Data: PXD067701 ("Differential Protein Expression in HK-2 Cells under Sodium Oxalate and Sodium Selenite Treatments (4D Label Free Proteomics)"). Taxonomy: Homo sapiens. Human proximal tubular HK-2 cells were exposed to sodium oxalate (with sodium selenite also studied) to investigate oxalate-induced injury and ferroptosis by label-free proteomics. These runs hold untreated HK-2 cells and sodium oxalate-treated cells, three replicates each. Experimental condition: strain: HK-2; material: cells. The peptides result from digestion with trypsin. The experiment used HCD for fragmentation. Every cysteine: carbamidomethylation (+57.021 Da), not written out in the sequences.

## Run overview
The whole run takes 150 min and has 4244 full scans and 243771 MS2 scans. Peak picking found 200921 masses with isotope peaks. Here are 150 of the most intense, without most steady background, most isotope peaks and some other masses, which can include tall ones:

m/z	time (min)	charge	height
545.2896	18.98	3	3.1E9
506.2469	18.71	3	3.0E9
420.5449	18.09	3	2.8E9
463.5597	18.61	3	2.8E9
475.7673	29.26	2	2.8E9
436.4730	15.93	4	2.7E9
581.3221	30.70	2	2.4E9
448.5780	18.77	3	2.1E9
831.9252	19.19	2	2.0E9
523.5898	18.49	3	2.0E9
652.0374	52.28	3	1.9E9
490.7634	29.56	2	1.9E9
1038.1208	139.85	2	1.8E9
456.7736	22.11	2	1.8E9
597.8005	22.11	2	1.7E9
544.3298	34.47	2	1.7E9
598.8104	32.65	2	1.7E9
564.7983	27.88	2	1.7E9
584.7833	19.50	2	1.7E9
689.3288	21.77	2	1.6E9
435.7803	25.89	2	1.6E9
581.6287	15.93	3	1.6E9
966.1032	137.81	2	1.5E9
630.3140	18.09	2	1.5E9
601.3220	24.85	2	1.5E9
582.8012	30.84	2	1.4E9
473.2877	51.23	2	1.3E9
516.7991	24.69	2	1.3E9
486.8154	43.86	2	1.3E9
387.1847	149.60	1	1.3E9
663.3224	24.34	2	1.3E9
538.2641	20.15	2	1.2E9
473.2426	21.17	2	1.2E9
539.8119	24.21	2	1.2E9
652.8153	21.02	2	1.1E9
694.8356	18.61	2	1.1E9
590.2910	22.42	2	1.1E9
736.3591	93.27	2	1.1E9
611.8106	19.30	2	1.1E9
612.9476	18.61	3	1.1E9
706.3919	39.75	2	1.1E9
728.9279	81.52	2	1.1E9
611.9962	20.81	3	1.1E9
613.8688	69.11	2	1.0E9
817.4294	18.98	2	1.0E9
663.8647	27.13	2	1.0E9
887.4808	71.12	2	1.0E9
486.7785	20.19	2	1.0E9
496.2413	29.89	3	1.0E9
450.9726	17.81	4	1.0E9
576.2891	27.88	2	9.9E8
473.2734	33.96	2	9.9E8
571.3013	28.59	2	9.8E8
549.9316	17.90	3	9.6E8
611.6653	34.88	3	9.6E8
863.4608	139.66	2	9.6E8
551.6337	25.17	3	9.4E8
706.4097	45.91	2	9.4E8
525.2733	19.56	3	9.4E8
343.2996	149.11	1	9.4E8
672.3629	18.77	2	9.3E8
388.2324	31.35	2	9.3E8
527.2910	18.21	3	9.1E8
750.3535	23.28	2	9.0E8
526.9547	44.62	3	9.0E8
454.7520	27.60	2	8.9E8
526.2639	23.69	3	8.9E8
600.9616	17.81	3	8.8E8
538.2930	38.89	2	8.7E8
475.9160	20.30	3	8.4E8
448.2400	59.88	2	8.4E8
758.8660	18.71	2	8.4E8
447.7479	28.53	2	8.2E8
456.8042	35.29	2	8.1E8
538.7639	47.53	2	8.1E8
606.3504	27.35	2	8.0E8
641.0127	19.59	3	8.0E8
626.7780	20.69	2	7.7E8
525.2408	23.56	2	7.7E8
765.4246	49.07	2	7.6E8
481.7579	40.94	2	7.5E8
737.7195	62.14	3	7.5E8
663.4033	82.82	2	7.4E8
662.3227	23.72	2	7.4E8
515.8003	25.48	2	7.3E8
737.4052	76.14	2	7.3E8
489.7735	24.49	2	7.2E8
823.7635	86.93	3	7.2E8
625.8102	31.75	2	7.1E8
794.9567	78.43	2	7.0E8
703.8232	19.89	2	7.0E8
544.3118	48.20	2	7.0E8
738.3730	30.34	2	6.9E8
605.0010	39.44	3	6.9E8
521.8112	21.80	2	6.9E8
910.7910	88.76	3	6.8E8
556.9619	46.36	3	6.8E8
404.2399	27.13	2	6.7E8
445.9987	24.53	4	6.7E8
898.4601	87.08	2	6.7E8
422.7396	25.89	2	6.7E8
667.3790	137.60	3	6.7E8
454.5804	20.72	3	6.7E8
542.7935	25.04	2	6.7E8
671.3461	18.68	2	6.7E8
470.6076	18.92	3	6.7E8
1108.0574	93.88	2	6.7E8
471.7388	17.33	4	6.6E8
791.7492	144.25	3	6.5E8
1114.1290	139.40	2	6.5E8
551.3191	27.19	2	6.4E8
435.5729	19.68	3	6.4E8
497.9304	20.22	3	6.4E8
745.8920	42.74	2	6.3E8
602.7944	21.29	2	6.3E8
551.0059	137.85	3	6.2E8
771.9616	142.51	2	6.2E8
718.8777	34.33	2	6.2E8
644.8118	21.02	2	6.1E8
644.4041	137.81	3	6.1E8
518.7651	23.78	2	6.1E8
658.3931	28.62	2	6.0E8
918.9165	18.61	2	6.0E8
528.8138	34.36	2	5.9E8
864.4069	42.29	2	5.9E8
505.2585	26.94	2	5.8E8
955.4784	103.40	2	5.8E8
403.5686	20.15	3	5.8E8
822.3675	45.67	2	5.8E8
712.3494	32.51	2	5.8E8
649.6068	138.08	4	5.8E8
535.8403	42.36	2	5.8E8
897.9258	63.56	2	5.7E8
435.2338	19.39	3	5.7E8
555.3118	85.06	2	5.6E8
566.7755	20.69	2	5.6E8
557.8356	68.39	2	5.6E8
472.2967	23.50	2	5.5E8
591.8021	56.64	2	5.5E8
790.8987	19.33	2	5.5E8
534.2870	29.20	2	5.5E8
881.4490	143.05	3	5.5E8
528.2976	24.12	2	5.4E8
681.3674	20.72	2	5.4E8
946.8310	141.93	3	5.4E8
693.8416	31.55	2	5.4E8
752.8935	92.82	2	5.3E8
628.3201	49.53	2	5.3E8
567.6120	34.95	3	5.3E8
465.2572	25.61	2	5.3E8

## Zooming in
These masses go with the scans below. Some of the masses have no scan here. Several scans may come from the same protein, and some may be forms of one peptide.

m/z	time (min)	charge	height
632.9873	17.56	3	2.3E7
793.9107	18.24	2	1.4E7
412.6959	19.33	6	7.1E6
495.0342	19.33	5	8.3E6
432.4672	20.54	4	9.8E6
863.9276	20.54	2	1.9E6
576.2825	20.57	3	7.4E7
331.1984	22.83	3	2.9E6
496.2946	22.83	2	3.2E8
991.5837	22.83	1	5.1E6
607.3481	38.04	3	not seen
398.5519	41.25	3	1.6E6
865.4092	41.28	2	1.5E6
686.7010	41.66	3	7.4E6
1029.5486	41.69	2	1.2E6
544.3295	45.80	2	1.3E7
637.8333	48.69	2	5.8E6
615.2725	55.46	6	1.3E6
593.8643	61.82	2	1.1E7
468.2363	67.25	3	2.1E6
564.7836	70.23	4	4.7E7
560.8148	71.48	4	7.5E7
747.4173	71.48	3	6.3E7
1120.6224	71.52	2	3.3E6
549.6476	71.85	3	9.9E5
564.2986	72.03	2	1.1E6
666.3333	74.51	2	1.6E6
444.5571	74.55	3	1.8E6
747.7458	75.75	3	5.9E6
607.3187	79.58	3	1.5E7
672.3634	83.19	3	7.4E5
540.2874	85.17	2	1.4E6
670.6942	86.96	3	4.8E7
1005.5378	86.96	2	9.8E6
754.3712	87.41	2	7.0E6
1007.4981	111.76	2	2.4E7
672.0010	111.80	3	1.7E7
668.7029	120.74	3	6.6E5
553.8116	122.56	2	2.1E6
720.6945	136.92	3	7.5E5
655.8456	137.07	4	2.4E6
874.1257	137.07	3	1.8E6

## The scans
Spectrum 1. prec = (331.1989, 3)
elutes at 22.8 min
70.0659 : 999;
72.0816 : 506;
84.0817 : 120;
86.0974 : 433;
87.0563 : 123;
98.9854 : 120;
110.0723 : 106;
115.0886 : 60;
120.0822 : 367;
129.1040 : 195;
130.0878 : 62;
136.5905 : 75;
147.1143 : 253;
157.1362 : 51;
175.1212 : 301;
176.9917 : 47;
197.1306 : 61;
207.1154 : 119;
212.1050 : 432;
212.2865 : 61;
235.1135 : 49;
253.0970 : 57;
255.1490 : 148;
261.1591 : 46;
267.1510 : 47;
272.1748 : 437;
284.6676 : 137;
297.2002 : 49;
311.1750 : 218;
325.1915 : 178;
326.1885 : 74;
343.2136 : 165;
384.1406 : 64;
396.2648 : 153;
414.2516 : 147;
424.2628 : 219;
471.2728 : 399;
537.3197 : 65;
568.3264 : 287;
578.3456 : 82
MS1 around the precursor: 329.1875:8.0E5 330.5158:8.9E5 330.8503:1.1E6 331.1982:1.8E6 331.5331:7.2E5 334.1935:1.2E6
Fragment annotation:
175.1212	y1 +R
272.1748	y2 +P
136.5905	y2^2
343.2136	y3 +A
261.1591	b2 +FL
255.1490	y2-NH3
326.1885	y3-NH3
414.2516	y7-NH3^2
325.1915	prec-H2O^3
70.0659	imm. P
86.0974	imm. L/I
120.0822	imm. F
Putative peptide: FLQLFAPR
Confidence: very likely
From: Transforming growth factor beta-1-induced transcript 1 protein (TGFB1I1, O43294)

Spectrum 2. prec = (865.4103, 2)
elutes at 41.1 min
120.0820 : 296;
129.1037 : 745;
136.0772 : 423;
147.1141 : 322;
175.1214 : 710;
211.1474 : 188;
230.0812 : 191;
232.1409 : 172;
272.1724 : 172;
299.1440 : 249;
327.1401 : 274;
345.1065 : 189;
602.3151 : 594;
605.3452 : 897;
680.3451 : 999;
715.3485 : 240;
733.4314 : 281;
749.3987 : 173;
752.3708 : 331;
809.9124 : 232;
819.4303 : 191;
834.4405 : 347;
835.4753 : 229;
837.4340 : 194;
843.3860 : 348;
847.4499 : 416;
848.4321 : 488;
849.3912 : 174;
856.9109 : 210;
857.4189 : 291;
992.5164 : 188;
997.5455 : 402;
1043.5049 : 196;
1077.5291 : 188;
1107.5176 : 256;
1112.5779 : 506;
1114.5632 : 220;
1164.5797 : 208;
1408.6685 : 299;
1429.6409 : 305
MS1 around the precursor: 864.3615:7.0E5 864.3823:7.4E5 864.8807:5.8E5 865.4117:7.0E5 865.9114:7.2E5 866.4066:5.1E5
Fragment annotation:
175.1214	y1 +R
232.1409	y2 +G
605.3452	y5 +PYL
733.4314	y6 +K
997.5455	y8 +YT
1112.5779	y9 +D
230.0812	b2 +DN
345.1065	b3 +D
136.0772	imm. Y
Putative peptide: DNDSWDYTKPYLGR
Confidence: near certain
From: Heterogeneous nuclear ribonucleoprotein L-like (HNRNPLL, Q8WVV9)

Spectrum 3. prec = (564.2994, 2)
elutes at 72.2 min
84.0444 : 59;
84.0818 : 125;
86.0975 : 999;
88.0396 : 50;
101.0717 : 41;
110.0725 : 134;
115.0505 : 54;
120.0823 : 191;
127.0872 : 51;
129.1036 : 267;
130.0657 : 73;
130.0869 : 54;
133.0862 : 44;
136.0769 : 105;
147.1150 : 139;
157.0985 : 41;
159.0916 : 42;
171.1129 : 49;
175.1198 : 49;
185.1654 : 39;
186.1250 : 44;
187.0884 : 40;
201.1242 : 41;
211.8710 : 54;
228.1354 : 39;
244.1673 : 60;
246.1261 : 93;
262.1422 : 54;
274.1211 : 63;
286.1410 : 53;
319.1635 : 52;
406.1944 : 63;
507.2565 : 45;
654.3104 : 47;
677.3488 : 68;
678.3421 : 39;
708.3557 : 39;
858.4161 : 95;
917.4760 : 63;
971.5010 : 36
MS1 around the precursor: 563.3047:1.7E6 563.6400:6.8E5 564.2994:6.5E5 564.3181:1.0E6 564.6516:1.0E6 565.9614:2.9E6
Fragment annotation:
147.1150	y1 +K
262.1422	y2 +D
319.1635	y3 +G
654.3104	y6 +FST
858.4161	y8 +GF
971.5010	y9 +L
157.0985	b2 +GV
130.0869	y1-NH3
129.1036	a2
171.1129	int(LG)
84.0818	imm. K-NH3
86.0975	imm. L/I
88.0396	imm. D
120.0823	imm. F
Putative peptide: GVLGFFSTGDK
Confidence: near certain
From: Cocaine esterase (CES2, O00748)

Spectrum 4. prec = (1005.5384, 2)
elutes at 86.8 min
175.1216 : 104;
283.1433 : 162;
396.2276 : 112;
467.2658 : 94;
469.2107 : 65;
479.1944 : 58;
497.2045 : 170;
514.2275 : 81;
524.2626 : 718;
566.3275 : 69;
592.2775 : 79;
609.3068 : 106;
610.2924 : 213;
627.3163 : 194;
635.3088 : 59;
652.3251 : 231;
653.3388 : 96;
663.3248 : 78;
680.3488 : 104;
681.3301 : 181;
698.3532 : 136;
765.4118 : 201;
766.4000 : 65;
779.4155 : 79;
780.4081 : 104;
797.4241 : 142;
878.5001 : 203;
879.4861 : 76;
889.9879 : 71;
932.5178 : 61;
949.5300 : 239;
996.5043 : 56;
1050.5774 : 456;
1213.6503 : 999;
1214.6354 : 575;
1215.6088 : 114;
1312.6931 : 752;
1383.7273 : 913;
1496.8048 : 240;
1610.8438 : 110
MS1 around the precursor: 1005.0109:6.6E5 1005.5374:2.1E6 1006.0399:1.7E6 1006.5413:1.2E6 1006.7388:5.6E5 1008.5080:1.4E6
Fragment annotation:
175.1216	y1 +R
524.2626	y4 +PHD
652.3251	y5 +Q
765.4118	y6 +L
878.5001	y7 +L
949.5300	y8 +A
1050.5774	y9 +T
1213.6503	y10 +Y
1312.6931	y11 +V
1383.7273	y12 +A
1496.8048	y13 +L
1610.8438	y14 +N
889.9879	y16^2 +PA
514.2275	b6
627.3163	b7 +L
698.3532	b8 +A
797.4241	b9 +V
932.5178	y8-NH3
497.2045	b6-NH3
609.3068	b7-H2O
610.2924	b7-NH3
680.3488	b8-H2O
681.3301	b8-NH3
779.4155	b9-H2O
780.4081	b9-NH3
996.5043	prec-H2O^2
283.1433	int(PAN)
396.2276	int(PANL)
467.2658	int(PANLA)
Putative peptide: SGSPANLAVYTALLQPHDR
Confidence: near certain
From: Serine hydroxymethyltransferase, mitochondrial (SHMT2, P34897)

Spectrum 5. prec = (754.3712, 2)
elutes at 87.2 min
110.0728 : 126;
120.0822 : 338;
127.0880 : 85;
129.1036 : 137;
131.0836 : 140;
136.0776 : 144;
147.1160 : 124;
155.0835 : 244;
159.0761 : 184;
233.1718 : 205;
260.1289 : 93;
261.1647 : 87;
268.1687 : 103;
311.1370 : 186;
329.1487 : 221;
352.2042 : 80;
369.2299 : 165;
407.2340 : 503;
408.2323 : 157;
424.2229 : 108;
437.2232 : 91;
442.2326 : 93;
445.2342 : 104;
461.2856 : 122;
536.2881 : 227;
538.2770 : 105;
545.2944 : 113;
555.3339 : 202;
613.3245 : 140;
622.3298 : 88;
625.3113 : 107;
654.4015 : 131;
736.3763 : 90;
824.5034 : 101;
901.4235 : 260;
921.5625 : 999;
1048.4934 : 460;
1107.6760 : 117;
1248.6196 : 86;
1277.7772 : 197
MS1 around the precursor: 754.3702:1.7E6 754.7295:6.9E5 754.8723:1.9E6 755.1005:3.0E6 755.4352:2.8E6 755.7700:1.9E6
Fragment annotation:
147.1160	y1 +K
407.2340	y3 +PY
538.2770	y4 +M
625.3113	y5 +S
901.4235	y7 +FE
1048.4934	y8 +F
1248.6196	y10 +SI
159.0761	b2 +SA
260.1289	b3 +T
129.1036	y1-H2O
329.1487	b4-H2O
442.2326	b5-H2O
736.3763	b7-H2O
131.0836	a2
408.2323	int(IFF)
120.0822	imm. F
136.0776	imm. Y
Putative peptide: SATSIFFESMPYK
Confidence: near certain
From: Serine hydroxymethyltransferase, mitochondrial (SHMT2, P34897) (or a close relative)

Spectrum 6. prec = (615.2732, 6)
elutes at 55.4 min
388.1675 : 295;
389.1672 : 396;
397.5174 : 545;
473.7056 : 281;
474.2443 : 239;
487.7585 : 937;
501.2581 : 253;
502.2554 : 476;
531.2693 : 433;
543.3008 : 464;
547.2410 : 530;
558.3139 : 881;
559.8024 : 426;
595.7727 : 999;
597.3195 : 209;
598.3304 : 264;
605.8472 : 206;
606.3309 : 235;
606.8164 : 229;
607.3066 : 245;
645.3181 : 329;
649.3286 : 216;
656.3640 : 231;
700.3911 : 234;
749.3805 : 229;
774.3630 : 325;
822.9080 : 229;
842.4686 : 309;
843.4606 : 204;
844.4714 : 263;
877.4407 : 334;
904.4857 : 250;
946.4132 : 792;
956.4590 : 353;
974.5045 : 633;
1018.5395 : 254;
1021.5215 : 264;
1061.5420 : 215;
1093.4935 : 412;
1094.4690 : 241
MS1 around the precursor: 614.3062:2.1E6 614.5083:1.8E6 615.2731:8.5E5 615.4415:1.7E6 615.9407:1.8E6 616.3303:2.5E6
Fragment annotation:
645.3181	y5
774.3630	y6 +E
946.4132	y8 +GD
473.7056	y8^2
1093.4935	y9 +F
547.2410	y9^2
595.7727	y10^2 +P
397.5174	y10^3
822.9080	b14^2
607.3066	b11-H2O^2
Putative peptide: MVTALGTHWHPEHFCCVSCGEPFGDEGFHER
Confidence: toss-up
From: Transforming growth factor beta-1-induced transcript 1 protein (TGFB1I1, O43294), if the peptide is right

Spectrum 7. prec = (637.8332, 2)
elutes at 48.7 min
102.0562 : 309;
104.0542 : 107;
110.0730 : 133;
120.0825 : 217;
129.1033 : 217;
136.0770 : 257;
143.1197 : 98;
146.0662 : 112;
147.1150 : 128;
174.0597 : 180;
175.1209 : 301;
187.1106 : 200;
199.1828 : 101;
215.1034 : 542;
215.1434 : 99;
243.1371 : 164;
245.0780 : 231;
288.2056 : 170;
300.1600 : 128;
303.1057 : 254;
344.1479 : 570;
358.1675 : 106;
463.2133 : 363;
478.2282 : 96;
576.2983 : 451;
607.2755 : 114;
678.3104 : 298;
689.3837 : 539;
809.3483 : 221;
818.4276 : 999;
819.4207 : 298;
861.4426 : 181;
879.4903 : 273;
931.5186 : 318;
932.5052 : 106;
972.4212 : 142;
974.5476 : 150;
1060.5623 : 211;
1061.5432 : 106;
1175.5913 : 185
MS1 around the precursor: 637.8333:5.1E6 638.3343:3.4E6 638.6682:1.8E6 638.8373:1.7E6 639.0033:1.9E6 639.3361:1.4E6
Fragment annotation:
175.1209	y1 +R
463.2133	y3 +CQ
576.2983	y4 +L
689.3837	y5 +L
818.4276	y6 +E
931.5186	y7 +I
1060.5623	y8 +E
1175.5913	y9 +D
215.1034	b2 +VD
344.1479	b3 +E
187.1106	a2
215.1434	int(EI-CO)
243.1371	int(EI)
245.0780	int(DE)
358.1675	int(DEI)
102.0562	imm. E
Putative peptide: VDEIELLCQR
Confidence: near certain
From: Serine hydroxymethyltransferase, mitochondrial (SHMT2, P34897)

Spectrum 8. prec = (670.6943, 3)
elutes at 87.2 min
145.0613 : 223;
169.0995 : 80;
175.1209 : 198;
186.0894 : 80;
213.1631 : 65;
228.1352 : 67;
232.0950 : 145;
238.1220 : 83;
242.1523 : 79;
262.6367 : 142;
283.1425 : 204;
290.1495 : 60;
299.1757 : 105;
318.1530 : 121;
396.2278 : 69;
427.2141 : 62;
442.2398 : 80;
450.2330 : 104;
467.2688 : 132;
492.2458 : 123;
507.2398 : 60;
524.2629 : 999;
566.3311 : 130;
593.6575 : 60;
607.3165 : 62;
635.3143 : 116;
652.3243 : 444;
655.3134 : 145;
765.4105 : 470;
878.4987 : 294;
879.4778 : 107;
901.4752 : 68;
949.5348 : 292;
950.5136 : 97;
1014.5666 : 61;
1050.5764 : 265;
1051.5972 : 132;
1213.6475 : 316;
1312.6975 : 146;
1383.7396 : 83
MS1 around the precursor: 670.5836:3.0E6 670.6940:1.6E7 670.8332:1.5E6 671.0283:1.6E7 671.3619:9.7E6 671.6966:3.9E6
The same neutral mass as scan 4, at another charge and at about the same time. Shared peaks include that scan's y5, y6, y7, y8, y9, y10, y11 and y12.
Fragment annotation:
175.1209	y1 +R
290.1495	y2 +D
427.2141	y3 +H
524.2629	y4 +P
262.6367	y4^2
652.3243	y5 +Q
765.4105	y6 +L
878.4987	y7 +L
949.5348	y8 +A
1050.5764	y9 +T
1213.6475	y10 +Y
607.3165	y10^2
1312.6975	y11 +V
1383.7396	y12 +A
145.0613	b2 +SG
232.0950	b3 +S
507.2398	y4-NH3
318.1530	y5-NH3^2
169.0995	int(PA)
186.0894	int(AN)
228.1352	int(NL)
242.1523	int(LQ)
283.1425	int(PAN)
299.1757	int(ANL)
396.2278	int(PANL)
467.2688	int(PANLA)
Putative peptide: SGSPANLAVYTALLQPHDR
Confidence: near certain
From: Serine hydroxymethyltransferase, mitochondrial (SHMT2, P34897)

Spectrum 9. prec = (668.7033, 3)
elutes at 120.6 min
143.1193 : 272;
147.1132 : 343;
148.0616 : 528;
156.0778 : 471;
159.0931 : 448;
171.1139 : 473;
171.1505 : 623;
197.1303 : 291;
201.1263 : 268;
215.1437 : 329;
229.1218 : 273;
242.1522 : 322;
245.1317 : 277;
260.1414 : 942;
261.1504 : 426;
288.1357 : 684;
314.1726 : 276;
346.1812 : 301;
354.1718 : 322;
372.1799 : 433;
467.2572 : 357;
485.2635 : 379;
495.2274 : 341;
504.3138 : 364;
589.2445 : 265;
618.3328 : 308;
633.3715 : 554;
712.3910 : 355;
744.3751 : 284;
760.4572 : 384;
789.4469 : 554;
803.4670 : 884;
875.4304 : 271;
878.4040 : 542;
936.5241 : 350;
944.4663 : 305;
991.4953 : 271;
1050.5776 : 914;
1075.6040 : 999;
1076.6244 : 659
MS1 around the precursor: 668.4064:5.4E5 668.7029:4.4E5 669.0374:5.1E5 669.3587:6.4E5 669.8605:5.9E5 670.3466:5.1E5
Fragment annotation:
147.1132	y1 +K
504.3138	y4 +VK[Carbamyl]S
803.4670	y7 +GLE
314.1726	b3 +VVD
875.4304	b8
171.1505	a2
Putative peptide: VVDFIDEGVNIGLEVK[Carbamyl]SK
Confidence: long shot
Competing matches: VVDFIDEGVNIGLEVKSK[Carbamyl] (long shot)
From: Serine hydroxymethyltransferase, mitochondrial (SHMT2, P34897), if the peptide is right

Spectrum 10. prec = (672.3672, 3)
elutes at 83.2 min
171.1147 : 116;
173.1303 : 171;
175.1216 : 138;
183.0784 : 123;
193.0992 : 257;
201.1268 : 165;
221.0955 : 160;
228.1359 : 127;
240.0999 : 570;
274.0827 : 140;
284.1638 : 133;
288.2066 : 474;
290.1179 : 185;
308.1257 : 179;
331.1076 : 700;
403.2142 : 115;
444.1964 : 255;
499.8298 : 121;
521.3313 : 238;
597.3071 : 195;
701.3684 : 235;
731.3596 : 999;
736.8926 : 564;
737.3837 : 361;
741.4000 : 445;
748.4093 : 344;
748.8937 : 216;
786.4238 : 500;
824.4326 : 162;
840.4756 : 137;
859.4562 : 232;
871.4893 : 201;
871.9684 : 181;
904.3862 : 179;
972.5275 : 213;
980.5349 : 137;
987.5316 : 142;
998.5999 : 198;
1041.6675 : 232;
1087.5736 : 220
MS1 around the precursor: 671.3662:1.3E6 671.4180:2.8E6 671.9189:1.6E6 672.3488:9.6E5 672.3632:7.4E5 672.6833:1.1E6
Fragment annotation:
175.1216	y1 +R
288.2066	y2 +L
748.4093	y14^2
221.0955	b2 +GY
308.1257	b3 +S
290.1179	b3-H2O
193.0992	a2
Putative peptide: GYSLVSGGTDNHLVLVDLR
Confidence: likely
From: Serine hydroxymethyltransferase, mitochondrial (SHMT2, P34897), if the peptide is right

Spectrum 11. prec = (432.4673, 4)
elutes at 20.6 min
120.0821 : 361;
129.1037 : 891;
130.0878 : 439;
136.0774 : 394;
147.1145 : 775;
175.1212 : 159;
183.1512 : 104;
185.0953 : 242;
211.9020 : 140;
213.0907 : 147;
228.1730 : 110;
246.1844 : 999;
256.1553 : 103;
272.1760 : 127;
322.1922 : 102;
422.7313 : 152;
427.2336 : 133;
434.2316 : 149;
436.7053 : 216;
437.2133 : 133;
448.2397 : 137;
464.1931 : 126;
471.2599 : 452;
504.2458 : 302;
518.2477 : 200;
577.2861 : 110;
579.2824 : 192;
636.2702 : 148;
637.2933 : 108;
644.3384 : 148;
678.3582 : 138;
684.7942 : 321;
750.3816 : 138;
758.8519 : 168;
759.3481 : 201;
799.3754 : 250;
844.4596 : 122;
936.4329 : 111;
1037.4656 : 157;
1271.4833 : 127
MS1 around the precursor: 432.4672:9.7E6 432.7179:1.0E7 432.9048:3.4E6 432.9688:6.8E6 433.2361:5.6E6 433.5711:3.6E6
Fragment annotation:
147.1145	y1 +K
246.1844	y2 +V
448.2397	y4 +SD
579.2824	y5 +M
799.3754	y7 +GY
936.4329	y8 +H
1037.4656	y9 +T
758.8519	y14^2
577.2861	b6
129.1037	y1-H2O
130.0878	y1-NH3
228.1730	y2-H2O
183.1512	a2
464.1931	int(PDGGH)
136.0774	imm. Y
759.3481	y14^2 13C
Putative peptide: LPDGGHLTHGYMSDVK
Confidence: near certain
From: Serine hydroxymethyltransferase, mitochondrial (SHMT2, P34897)

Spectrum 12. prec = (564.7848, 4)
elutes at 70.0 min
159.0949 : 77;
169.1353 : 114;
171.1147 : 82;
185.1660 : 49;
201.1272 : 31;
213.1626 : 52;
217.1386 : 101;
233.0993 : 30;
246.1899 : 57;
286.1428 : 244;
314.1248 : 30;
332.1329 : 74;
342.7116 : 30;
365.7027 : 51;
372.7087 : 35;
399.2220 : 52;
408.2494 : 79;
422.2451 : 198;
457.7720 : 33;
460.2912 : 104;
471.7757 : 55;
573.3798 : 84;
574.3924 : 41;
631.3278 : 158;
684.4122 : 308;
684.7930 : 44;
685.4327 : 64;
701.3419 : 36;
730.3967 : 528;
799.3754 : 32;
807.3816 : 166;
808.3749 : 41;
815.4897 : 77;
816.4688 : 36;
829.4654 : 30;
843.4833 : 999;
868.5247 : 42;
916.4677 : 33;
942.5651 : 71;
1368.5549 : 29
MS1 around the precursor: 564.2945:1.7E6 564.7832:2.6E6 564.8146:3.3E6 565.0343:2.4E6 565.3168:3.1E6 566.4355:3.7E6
Fragment annotation:
799.3754	y7
701.3419	y13^2
807.3816	y15^2 +PD
217.1386	a2
Putative peptide: IMGLDLPDGGHLTHGYMSDVK
Confidence: toss-up
From: Serine hydroxymethyltransferase, mitochondrial (SHMT2, P34897), if the peptide is right

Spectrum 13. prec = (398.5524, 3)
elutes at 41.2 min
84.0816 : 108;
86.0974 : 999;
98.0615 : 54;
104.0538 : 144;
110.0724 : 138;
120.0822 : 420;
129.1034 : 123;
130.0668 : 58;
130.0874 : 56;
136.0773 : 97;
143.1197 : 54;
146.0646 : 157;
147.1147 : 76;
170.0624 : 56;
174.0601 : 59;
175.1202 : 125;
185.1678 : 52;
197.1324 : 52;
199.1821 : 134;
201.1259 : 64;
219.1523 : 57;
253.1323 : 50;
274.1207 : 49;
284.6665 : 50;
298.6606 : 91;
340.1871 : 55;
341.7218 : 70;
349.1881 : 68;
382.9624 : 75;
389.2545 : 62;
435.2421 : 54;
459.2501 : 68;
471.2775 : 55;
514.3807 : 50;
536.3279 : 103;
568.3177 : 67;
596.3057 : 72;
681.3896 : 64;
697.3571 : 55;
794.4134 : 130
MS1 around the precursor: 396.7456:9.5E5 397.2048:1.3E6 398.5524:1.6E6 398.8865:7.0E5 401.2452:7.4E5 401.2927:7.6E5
Fragment annotation:
175.1202	y1 +R
459.2501	y3 +HF
596.3057	y4 +H
298.6606	y4^2
697.3571	y5 +T
794.4134	y6 +P
174.0601	b1 +[Acetyl]-M
146.0646	a1
86.0974	imm. L/I
104.0538	imm. M
110.0724	imm. H
120.0822	imm. F
Putative peptide: [Acetyl]-MLIPTHHFR
Confidence: near certain
From: Palmitoyltransferase ZDHHC3 (ZDHHC3, Q9NYG2)

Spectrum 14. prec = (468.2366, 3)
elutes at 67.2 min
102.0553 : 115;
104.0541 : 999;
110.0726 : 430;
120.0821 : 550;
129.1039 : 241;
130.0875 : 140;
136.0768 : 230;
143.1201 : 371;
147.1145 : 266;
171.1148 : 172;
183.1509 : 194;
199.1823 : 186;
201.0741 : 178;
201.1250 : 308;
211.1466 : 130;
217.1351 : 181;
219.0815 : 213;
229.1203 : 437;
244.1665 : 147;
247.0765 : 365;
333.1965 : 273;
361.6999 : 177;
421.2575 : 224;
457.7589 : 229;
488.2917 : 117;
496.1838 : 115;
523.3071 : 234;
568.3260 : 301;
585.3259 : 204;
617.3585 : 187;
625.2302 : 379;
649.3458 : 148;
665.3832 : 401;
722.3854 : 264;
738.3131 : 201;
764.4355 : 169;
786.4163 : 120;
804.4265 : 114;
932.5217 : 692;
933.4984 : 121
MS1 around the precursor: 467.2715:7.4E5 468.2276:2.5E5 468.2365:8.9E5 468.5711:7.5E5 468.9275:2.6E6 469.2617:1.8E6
Fragment annotation:
421.2575	y3 +VFR
568.3260	y4 +F
665.3832	y5 +P
333.1965	y5^2
496.1838	b5
625.2302	b6 +E
738.3131	b7 +L
102.0553	imm. E
110.0726	imm. H
120.0821	imm. F
Putative peptide: ADHGDELPFVFR
Confidence: very likely
From: Cocaine esterase (CES2, O00748)

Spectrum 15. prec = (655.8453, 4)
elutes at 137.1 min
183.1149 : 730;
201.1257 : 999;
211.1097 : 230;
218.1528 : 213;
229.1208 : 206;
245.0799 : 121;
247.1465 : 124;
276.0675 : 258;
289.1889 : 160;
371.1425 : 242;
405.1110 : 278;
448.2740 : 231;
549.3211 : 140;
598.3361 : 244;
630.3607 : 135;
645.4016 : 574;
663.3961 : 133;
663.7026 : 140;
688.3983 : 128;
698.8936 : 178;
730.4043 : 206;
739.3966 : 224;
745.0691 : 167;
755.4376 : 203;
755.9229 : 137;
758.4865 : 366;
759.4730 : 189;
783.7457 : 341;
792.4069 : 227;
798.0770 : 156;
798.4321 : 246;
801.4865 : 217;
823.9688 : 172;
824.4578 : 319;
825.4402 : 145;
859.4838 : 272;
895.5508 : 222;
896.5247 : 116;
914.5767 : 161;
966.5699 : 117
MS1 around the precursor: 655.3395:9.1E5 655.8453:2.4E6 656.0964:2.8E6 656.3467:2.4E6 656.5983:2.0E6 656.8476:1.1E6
Fragment annotation:
218.1528	y2 +AK
289.1889	y3 +A
645.4016	y7
758.4865	y8 +I
895.5508	y9 +H
448.2740	y9^2
549.3211	y11^2 +MA
698.8936	y14^2 +LAD
755.4376	y15^2 +L
823.9688	y16^2 +H
859.4838	y17^2 +A
630.3607	y18^3 +K[Carbamyl]
798.0770	y22^3
229.1208	b2 +EV
211.1097	b2-H2O
371.1425	b3-H2O
201.1257	a2
245.0799	int(DE)
276.0675	int(CD)
405.1110	int(CDE)
Putative peptide: EVCDEVK[Carbamyl]AHLLADMAHISGLVAAK
Confidence: very likely
From: Serine hydroxymethyltransferase, mitochondrial (SHMT2, P34897)

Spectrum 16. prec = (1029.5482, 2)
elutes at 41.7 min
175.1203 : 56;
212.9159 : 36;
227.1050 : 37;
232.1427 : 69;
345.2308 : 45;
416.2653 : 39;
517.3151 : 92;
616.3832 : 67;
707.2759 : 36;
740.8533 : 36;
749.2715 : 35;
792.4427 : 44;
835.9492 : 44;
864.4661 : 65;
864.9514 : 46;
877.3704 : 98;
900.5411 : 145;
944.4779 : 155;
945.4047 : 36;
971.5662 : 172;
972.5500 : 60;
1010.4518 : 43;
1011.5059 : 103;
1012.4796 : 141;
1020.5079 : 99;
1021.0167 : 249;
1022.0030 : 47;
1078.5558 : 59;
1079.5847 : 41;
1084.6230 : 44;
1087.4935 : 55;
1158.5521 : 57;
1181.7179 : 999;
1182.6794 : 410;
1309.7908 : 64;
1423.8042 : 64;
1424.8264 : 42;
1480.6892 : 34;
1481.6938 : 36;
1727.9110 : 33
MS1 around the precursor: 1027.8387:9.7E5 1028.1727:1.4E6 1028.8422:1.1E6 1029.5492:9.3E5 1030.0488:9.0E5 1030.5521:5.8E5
Fragment annotation:
175.1203	y1 +R
232.1427	y2 +G
345.2308	y3 +L
416.2653	y4 +A
517.3151	y5 +T
616.3832	y6 +V
900.5411	y9 +GQV
971.5662	y10 +A
1181.7179	y12 +PI
1309.7908	y13 +K
792.4427	y15^2 +CN
835.9492	y16^2 +S
1727.9110	y17 +G
864.4661	y17^2
944.4779	y18^2 +C
749.2715	b7
877.3704	b8 +K
1087.4935	b10 +PI
1158.5521	b11 +A
1020.5079	prec-H2O^2
1021.0167	prec-NH3^2
Putative peptide: GLCGSCNKPIAGQVVTALGR
Confidence: near certain
From: Transforming growth factor beta-1-induced transcript 1 protein (TGFB1I1, O43294)

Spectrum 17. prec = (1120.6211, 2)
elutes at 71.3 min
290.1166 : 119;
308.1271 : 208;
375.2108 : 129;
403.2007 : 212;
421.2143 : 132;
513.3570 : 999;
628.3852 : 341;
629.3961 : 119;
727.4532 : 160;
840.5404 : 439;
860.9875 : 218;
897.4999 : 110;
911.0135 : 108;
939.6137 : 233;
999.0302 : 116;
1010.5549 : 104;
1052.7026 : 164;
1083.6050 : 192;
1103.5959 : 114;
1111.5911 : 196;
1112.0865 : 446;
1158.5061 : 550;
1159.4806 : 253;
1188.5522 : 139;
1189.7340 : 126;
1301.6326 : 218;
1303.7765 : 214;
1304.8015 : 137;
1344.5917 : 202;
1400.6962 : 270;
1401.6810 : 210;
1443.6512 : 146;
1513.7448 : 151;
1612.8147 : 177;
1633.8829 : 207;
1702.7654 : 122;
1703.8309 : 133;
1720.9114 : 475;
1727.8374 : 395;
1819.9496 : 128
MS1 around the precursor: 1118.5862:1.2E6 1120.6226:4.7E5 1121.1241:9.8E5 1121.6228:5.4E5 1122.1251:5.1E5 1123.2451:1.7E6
Fragment annotation:
513.3570	y4
628.3852	y5 +D
727.4532	y6 +V
840.5404	y7 +L
939.6137	y8 +V
1052.7026	y9 +L
1189.7340	y10 +H
1303.7765	y11 +N
1633.8829	y15
1720.9114	y16 +S
860.9875	y16^2
1010.5549	y19^2 +SLV
308.1271	b3 +GYS
421.2143	b4 +L
1188.5522	b12
1301.6326	b13 +L
1400.6962	b14 +V
1513.7448	b15 +L
1612.8147	b16 +V
1727.8374	b17 +D
999.0302	b19^2 +LR
1083.6050	y20-NH3^2
290.1166	b3-H2O
403.2007	b4-H2O
1111.5911	prec-H2O^2
1112.0865	prec-NH3^2
Putative peptide: GYSLVSGGTDNHLVLVDLRPK
Confidence: near certain
From: Serine hydroxymethyltransferase, mitochondrial (SHMT2, P34897)

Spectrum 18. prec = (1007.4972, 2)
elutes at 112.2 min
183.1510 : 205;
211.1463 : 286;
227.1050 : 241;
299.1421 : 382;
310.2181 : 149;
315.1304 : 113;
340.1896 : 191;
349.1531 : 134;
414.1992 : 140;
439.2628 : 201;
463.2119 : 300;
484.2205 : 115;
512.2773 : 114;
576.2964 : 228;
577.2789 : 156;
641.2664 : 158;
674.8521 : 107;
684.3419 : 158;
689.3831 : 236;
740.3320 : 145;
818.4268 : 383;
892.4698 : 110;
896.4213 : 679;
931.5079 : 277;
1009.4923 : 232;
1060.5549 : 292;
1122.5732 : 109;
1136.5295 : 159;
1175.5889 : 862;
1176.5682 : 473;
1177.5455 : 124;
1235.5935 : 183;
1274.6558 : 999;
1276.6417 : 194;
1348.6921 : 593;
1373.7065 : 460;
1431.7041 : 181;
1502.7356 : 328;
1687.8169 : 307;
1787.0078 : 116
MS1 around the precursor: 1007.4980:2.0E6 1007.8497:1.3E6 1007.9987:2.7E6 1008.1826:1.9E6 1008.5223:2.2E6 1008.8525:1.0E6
Compared with scan 7, the neutral mass is about 739.33 Da heavier. Shared peaks include scan 7's y3, y4, y5, y6, y7, y8 and y9.
Fragment annotation:
463.2119	y3 +CQR
576.2964	y4 +L
689.3831	y5 +L
818.4268	y6 +E
931.5079	y7 +I
1060.5549	y8 +E
1175.5889	y9 +D
1274.6558	y10 +V
1373.7065	y11 +V
641.2664	b6
740.3320	b7 +V
299.1421	a2
315.1304	int(GGAE)
349.1531	int(YGGA)
Putative peptide: YYGGAEVVDEIELLCQR
Confidence: near certain
From: Serine hydroxymethyltransferase, mitochondrial (SHMT2, P34897)

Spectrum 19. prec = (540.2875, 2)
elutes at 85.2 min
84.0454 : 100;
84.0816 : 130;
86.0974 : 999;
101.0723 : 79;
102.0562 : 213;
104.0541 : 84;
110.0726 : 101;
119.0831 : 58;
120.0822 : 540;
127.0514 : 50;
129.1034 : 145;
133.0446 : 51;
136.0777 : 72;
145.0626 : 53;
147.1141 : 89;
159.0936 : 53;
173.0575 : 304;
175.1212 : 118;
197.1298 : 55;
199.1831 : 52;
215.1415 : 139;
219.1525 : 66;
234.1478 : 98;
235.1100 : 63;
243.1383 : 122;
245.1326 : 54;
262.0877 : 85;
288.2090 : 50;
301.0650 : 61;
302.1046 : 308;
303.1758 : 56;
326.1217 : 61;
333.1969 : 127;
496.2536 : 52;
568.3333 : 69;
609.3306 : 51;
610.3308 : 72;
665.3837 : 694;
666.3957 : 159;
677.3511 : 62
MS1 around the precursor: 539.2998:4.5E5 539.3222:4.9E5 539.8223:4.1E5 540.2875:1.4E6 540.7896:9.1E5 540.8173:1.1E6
Against scan 14, this peptide measures about 323.13 Da lighter. Shared peaks include scan 14's y4, y5 and y5^2. Shifted by that mass: scan 14's b5 to 173.0575 (b2 here), b6 to 302.1046 (b3 here).
Fragment annotation:
175.1212	y1 +R
568.3333	y4 +FVF
665.3837	y5 +P
333.1969	y5^2
173.0575	b2 +GD
302.1046	b3 +E
145.0626	a2
215.1415	int(EL-CO)
243.1383	int(EL)
245.1326	int(PF)
84.0454	imm. E-H2O
86.0974	imm. L/I
102.0562	imm. E
120.0822	imm. F
Putative peptide: GDELPFVFR
Confidence: near certain
From: Cocaine esterase (CES2, O00748)

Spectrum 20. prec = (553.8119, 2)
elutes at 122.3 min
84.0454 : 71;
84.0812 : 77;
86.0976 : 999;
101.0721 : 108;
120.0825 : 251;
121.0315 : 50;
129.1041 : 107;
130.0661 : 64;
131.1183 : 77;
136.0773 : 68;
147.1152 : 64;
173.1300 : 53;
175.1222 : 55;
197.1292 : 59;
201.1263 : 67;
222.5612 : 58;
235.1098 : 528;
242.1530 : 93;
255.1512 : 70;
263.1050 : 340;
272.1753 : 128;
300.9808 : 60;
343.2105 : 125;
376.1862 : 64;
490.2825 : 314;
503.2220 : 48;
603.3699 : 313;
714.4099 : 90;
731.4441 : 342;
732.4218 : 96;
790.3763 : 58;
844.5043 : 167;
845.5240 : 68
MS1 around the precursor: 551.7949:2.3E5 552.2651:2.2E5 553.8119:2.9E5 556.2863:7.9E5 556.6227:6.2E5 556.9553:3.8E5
Relative to scan 1, this peptide measures about 115.03 Da heavier. Recurring here: scan 1's y1, y2 and y3. Moved by the same mass: scan 1's b2 to 376.1862 (b3 here).
Fragment annotation:
175.1222	y1 +R
272.1753	y2 +P
343.2105	y3 +A
490.2825	y4 +F
603.3699	y5 +L
844.5043	y7 +LQ
263.1050	b2 +DF
376.1862	b3 +L
255.1512	y2-NH3
714.4099	y6-NH3
235.1098	a2
242.1530	int(LQ)
84.0454	imm. Q-NH3
86.0976	imm. L/I
101.0721	imm. Q
120.0825	imm. F
Putative peptide: DFLQLFAPR
Confidence: near certain
From: Transforming growth factor beta-1-induced transcript 1 protein (TGFB1I1, O43294)

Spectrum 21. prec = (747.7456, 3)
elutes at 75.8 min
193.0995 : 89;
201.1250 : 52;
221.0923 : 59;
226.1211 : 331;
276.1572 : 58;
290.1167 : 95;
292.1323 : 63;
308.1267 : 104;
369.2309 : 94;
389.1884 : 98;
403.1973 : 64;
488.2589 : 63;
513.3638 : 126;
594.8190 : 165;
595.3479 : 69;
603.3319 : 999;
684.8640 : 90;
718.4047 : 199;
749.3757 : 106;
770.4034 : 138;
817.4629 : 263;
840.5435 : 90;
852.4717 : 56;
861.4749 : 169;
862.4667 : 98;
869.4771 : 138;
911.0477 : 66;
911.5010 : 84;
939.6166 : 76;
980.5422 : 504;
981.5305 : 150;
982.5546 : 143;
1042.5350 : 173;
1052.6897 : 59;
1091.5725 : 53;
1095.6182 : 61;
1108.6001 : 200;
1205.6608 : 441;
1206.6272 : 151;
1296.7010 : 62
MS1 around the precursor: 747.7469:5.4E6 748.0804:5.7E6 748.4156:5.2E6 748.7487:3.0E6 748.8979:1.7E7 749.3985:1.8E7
Fragment annotation: none made
Putative peptide: no reliable match

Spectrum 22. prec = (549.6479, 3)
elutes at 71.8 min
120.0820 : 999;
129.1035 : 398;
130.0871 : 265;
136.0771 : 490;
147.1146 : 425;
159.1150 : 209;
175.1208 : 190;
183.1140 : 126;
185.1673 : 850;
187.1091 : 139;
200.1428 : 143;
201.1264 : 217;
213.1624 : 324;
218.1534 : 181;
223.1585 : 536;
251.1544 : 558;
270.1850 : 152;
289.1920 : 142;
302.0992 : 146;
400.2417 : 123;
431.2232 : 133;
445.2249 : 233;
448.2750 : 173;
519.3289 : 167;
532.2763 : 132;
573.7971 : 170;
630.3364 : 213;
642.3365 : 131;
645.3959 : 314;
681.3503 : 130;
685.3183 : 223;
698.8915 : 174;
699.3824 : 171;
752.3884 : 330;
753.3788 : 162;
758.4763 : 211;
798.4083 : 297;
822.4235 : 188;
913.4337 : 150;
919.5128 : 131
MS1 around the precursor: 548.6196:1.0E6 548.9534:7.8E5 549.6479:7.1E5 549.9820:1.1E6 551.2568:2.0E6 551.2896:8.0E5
Against scan 15, this peptide measures about 973.43 Da lighter. Recurring here: scan 15's y2, y3, y7, y8, y9^2 and y14^2.
Fragment annotation:
147.1146	y1 +K
218.1534	y2 +A
289.1920	y3 +A
645.3959	y7
758.4763	y8 +I
448.2750	y9^2 +H
642.3365	y13^2
698.8915	y14^2 +L
251.1544	b2 +HL
681.3503	b6
752.3884	b7 +A
445.2249	b8^2 +H
573.7971	b11^2 +ISG
630.3364	b12^2 +L
129.1035	y1-H2O
130.0871	y1-NH3
200.1428	y2-H2O
201.1264	y2-NH3
223.1585	a2
185.1673	int(LV-CO)
213.1624	int(LV)
270.1850	int(GLV)
Putative peptide: HLLADMAHISGLVAAK
Confidence: near certain
From: Serine hydroxymethyltransferase, mitochondrial (SHMT2, P34897)

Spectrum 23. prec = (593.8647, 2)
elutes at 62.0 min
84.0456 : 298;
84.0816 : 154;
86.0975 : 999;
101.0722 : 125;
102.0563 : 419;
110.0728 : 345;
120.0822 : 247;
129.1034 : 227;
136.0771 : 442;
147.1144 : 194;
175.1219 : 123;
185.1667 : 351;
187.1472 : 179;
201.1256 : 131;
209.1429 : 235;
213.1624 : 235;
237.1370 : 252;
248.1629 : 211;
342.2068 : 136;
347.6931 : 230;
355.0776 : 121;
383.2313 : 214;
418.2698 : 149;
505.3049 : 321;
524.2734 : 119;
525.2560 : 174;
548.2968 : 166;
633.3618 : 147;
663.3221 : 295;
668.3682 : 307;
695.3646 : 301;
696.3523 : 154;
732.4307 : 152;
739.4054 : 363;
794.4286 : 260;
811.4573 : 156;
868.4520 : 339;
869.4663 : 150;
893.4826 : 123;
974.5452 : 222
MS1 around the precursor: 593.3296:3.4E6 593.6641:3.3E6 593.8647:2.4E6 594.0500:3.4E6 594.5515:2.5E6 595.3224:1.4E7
Fragment annotation:
147.1144	y1 +K
633.3618	y6
732.4307	y7 +V
213.1624	b2 +VL
342.2068	b3 +E
129.1034	y1-H2O
185.1667	a2
84.0456	imm. E-H2O
84.0816	imm. K-NH3
86.0975	imm. L/I
102.0563	imm. E
Putative peptide: VLELVSITANK
Confidence: near certain
From: Serine hydroxymethyltransferase, mitochondrial (SHMT2, P34897)
Likely co-fragmented peptide: QLYHLGVVEAYSGLTK, charge 3, m/z 593.33; its peaks: y2 248.1629, y4 418.2698, y5 505.3049, y6 668.3682, y7 739.4054, b7 811.4573, y8 868.4520

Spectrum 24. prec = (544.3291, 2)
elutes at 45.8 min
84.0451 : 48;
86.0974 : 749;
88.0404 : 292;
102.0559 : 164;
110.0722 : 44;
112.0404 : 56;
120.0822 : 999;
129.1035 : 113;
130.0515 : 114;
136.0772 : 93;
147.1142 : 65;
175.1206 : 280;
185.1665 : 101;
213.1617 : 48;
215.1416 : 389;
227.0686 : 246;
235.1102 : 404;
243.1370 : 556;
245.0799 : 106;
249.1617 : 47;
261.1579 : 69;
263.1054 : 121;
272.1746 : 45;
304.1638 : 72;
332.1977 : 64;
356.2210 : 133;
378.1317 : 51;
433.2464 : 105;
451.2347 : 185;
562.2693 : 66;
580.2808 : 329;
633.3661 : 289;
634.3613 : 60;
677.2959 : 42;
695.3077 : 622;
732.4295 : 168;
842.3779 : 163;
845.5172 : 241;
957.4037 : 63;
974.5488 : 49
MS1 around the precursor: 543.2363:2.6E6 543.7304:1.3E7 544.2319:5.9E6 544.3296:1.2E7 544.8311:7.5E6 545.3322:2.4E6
Relative to scan 23, this peptide measures about 99.07 Da lighter. The peaks in common include scan 23's y1, y6 and y7. Shifted by that mass: scan 23's b3 to 243.1370 (b2 here).
Fragment annotation:
147.1142	y1 +K
261.1579	y2 +N
332.1977	y3 +A
433.2464	y4 +T
633.3661	y6 +SI
732.4295	y7 +V
845.5172	y8 +L
974.5488	y9 +E
243.1370	b2 +LE
356.2210	b3 +L
129.1035	y1-H2O
215.1416	a2
84.0451	imm. E-H2O
86.0974	imm. L/I
102.0559	imm. E
Putative peptide: LELVSITANK
Confidence: near certain
From: Serine hydroxymethyltransferase, mitochondrial (SHMT2, P34897)

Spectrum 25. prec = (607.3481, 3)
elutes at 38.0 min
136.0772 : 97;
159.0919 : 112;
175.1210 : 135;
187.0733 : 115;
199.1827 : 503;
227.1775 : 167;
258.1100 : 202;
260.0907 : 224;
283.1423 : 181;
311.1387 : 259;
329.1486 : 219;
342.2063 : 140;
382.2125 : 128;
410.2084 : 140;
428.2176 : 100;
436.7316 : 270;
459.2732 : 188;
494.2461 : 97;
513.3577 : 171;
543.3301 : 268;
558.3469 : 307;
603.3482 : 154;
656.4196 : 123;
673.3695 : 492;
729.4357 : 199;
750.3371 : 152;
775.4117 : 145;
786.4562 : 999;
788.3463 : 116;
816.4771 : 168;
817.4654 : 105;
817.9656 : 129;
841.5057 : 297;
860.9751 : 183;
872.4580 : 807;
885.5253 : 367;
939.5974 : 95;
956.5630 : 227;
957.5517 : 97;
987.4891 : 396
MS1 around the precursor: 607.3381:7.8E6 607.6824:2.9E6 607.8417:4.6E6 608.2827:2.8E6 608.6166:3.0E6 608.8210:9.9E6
Relative to scan 17, the neutral mass is about 420.21 Da lighter. Recurring here: that scan's y4, y8 and y16^2.
Fragment annotation:
513.3577	y4
939.5974	y8
817.4654	y15^2
860.9751	y16^2 +S
283.1423	b4-H2O
817.9656	y15^2 13C
Putative peptide: VSGGTDNHLVLVDLRPK
Confidence: likely
From: Serine hydroxymethyltransferase, mitochondrial (SHMT2, P34897), if the peptide is right

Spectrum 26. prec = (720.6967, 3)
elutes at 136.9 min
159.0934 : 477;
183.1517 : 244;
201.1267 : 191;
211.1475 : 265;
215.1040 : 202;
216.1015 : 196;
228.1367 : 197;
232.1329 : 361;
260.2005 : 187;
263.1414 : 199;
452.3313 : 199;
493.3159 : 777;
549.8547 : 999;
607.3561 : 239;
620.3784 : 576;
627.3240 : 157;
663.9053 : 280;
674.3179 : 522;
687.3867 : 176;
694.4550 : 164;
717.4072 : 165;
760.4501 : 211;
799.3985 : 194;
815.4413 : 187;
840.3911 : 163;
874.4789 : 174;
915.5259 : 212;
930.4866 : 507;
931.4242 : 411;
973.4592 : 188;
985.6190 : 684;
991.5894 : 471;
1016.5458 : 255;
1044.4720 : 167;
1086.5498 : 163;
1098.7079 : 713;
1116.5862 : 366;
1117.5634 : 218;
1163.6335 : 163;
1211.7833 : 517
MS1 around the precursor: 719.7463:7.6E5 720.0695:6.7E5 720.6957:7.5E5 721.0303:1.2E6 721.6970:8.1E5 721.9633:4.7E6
Fragment annotation:
260.2005	y2 +LK
930.4866	y8
1116.5862	y9 +W
674.3179	b7
1044.4720	b10 +PCL
159.0934	imm. W
Putative peptide: PSGFLGDPCLWDQAEQVLK
Confidence: toss-up
From: Threonine--tRNA ligase, mitochondrial (TARS2, Q9BW92), if the peptide is right

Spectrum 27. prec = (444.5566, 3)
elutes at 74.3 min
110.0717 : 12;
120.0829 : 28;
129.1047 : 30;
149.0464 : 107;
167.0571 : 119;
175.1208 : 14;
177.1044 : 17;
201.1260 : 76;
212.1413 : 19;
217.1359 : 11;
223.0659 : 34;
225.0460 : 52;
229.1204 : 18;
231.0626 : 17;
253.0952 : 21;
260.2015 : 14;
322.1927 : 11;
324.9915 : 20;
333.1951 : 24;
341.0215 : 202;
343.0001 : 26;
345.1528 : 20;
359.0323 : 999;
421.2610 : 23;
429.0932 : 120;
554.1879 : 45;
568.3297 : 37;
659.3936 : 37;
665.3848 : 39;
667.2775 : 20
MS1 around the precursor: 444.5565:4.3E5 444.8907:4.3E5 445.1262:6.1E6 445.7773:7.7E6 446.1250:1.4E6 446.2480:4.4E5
Against scan 14, the neutral mass is about 71.04 Da lighter. Recurring here: that scan's y3, y4, y5 and y5^2. Moved by the same mass: scan 14's b6 to 554.1879 (b5 here), b7 to 667.2775 (b6 here).
Fragment annotation:
175.1208	y1 +R
322.1927	y2 +F
421.2610	y3 +V
568.3297	y4 +F
665.3848	y5 +P
333.1951	y5^2
253.0952	b2 +DH
554.1879	b5 +GDE
667.2775	b6 +L
110.0717	imm. H
120.0829	imm. F
Putative peptide: DHGDELPFVFR
Confidence: very likely
From: Cocaine esterase (CES2, O00748)

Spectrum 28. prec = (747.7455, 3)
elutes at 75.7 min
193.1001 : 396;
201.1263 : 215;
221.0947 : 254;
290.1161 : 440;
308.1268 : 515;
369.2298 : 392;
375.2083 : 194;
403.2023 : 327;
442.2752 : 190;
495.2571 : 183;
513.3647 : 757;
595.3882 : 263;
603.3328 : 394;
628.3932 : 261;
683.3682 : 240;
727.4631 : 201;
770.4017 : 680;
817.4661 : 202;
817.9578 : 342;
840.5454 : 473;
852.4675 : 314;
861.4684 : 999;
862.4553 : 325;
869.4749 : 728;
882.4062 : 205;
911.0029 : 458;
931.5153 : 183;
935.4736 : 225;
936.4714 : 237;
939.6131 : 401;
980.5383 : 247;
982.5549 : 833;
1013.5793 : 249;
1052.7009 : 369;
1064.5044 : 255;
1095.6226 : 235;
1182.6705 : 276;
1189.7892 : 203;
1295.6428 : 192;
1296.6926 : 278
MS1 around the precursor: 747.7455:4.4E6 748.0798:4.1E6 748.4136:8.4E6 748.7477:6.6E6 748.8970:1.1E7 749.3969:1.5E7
Against scan 17, the neutral mass is about 0.99 Da heavier. Recurring here: that scan's b3, y4, y5, y6, y7, y8 and y9. Moved by the same mass, divided by the ion's charge: that scan's y16^2 to 861.4684.
Fragment annotation:
513.3647	y4
628.3932	y5 +D
727.4631	y6 +V
840.5454	y7 +L
939.6131	y8 +V
1052.7009	y9 +L
595.3882	y10^2 +H
817.9578	y15^2
861.4684	y16^2 +S
911.0029	y17^2 +V
221.0947	b2 +GY
308.1268	b3 +S
852.4675	y16-H2O^2
290.1161	b3-H2O
403.2023	b4-H2O
193.1001	a2
Putative peptide: GYSLVSGGTDN[Deamidated]HLVLVDLRPK
Confidence: likely
From: Serine hydroxymethyltransferase, mitochondrial (SHMT2, P34897), if the peptide is right

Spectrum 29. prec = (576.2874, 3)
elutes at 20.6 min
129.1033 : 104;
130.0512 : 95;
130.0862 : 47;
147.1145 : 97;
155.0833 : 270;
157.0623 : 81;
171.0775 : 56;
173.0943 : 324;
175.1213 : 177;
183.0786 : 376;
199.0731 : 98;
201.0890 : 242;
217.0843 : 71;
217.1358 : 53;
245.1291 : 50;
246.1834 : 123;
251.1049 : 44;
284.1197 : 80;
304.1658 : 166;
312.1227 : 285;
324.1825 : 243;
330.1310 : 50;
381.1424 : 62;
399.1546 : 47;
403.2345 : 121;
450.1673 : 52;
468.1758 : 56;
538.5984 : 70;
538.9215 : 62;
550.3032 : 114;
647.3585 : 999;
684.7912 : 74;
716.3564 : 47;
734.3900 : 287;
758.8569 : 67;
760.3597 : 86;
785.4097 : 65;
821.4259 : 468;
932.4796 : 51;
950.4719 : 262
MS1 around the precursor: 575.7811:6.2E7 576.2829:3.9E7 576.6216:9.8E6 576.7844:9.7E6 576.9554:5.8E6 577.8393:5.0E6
The same neutral mass as scan 11, at another charge and at about the same time. Shared peaks include that scan's y1, y2 and y14^2.
Fragment annotation:
147.1145	y1 +K
246.1834	y2 +V
758.8569	y14^2
129.1033	y1-H2O
130.0862	y1-NH3
Putative peptide: LPDGGHLTHGYMSDVK
Confidence: toss-up
From: Serine hydroxymethyltransferase, mitochondrial (SHMT2, P34897), if the peptide is right

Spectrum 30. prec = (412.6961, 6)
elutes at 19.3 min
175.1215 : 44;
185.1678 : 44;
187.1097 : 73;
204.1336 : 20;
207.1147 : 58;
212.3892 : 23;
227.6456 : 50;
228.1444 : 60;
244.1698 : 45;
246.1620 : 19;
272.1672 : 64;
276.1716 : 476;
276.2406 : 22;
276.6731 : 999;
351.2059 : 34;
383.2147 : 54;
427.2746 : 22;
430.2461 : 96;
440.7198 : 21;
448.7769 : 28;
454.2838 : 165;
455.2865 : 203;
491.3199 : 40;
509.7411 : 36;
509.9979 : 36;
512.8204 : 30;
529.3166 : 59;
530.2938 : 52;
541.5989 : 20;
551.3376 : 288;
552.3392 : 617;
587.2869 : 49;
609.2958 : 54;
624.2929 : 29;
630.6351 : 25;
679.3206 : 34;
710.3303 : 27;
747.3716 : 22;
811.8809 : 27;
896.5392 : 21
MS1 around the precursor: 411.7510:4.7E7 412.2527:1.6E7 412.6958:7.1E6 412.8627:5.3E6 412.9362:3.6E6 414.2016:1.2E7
Fragment annotation:
175.1215	y1 +R
246.1620	y2 +A
383.2147	y3 +H
530.2938	y4 +F
747.3716	y12^2
811.8809	y13^2 +E
541.5989	y13^3
587.2869	y14^3 +H
679.3206	y16^3 +FE
Putative peptide: SGGSFFEHEGRPLCENHFHAR
Confidence: very likely
From: Transforming growth factor beta-1-induced transcript 1 protein (TGFB1I1, O43294)

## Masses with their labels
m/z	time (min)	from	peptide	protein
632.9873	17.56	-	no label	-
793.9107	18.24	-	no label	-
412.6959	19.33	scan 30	SGGSFFEHEGRPLCENHFHAR	TGFB1I1
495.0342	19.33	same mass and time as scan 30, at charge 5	SGGSFFEHEGRPLCENHFHAR	TGFB1I1
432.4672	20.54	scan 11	LPDGGHLTHGYMSDVK	SHMT2
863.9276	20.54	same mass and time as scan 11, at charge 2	LPDGGHLTHGYMSDVK	SHMT2
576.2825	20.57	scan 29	LPDGGHLTHGYMSDVK (uncertain)	SHMT2, if the peptide is right
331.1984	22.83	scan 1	FLQLFAPR	TGFB1I1
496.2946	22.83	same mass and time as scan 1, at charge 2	FLQLFAPR	TGFB1I1
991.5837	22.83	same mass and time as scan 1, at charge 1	FLQLFAPR	TGFB1I1
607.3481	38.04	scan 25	VSGGTDNHLVLVDLRPK (uncertain)	SHMT2, if the peptide is right
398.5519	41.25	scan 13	[Acetyl]-MLIPTHHFR	ZDHHC3
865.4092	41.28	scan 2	DNDSWDYTKPYLGR	HNRNPLL
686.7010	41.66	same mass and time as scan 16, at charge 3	GLCGSCNKPIAGQVVTALGR	TGFB1I1
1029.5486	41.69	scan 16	GLCGSCNKPIAGQVVTALGR	TGFB1I1
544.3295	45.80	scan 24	LELVSITANK	SHMT2
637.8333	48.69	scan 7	VDEIELLCQR	SHMT2
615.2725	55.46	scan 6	MVTALGTHWHPEHFCCVSCGEPFGDEGFHER (uncertain)	TGFB1I1, if the peptide is right
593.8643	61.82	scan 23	VLELVSITANK	SHMT2
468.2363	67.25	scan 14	ADHGDELPFVFR	CES2
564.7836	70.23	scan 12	IMGLDLPDGGHLTHGYMSDVK (uncertain)	SHMT2, if the peptide is right
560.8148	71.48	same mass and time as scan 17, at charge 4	GYSLVSGGTDNHLVLVDLRPK	SHMT2
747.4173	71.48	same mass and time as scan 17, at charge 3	GYSLVSGGTDNHLVLVDLRPK	SHMT2
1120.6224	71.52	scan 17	GYSLVSGGTDNHLVLVDLRPK	SHMT2
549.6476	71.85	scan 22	HLLADMAHISGLVAAK	SHMT2
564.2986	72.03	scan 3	GVLGFFSTGDK	CES2
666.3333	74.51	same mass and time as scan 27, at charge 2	DHGDELPFVFR	CES2
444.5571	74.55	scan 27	DHGDELPFVFR	CES2
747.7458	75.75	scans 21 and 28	GYSLVSGGTDN[Deamidated]HLVLVDLRPK (uncertain)	SHMT2, if the peptide is right
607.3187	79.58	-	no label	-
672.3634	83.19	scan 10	GYSLVSGGTDNHLVLVDLR (uncertain)	SHMT2, if the peptide is right
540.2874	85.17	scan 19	GDELPFVFR	CES2
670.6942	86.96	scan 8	SGSPANLAVYTALLQPHDR	SHMT2
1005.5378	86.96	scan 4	SGSPANLAVYTALLQPHDR	SHMT2
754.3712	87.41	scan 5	SATSIFFESMPYK	SHMT2 (or a close relative)
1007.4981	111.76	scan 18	YYGGAEVVDEIELLCQR	SHMT2
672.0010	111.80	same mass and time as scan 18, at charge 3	YYGGAEVVDEIELLCQR	SHMT2
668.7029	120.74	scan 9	VVDFIDEGVNIGLEVK[Carbamyl]SK (only a guess)	SHMT2, if the peptide is right
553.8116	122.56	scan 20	DFLQLFAPR	TGFB1I1
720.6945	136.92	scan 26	PSGFLGDPCLWDQAEQVLK (uncertain)	TARS2, if the peptide is right
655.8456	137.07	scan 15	EVCDEVK[Carbamyl]AHLLADMAHISGLVAAK	SHMT2
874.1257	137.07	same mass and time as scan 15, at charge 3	EVCDEVK[Carbamyl]AHLLADMAHISGLVAAK	SHMT2

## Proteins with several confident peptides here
- Scans 1, 16, 20 and 30: 4 peptides of Transforming growth factor beta-1-induced transcript 1 protein (TGFB1I1, O43294). These scans cover residues 226-245, 337-345 and 380-400 of its 461 residues. Scan 6 may belong here too.
- Scans 3, 14, 19 and 27: 4 peptides of Cocaine esterase (CES2, O00748). These scans cover residues 180-190 and 455-466 of its 559 residues.
- Scans 4, 5, 7, 8, 11, 15, 17, 18, 22, 23 and 24: 10 peptides of Serine hydroxymethyltransferase, mitochondrial (SHMT2, P34897). These scans cover residues 105-121, 142-160, 166-181, 184-196, 239-262, 369-389 and 399-409 of its 504 residues. 1 of the peptides could also come from a close relative. Scans 9, 10, 12, 25, 28 and 29 may belong here too.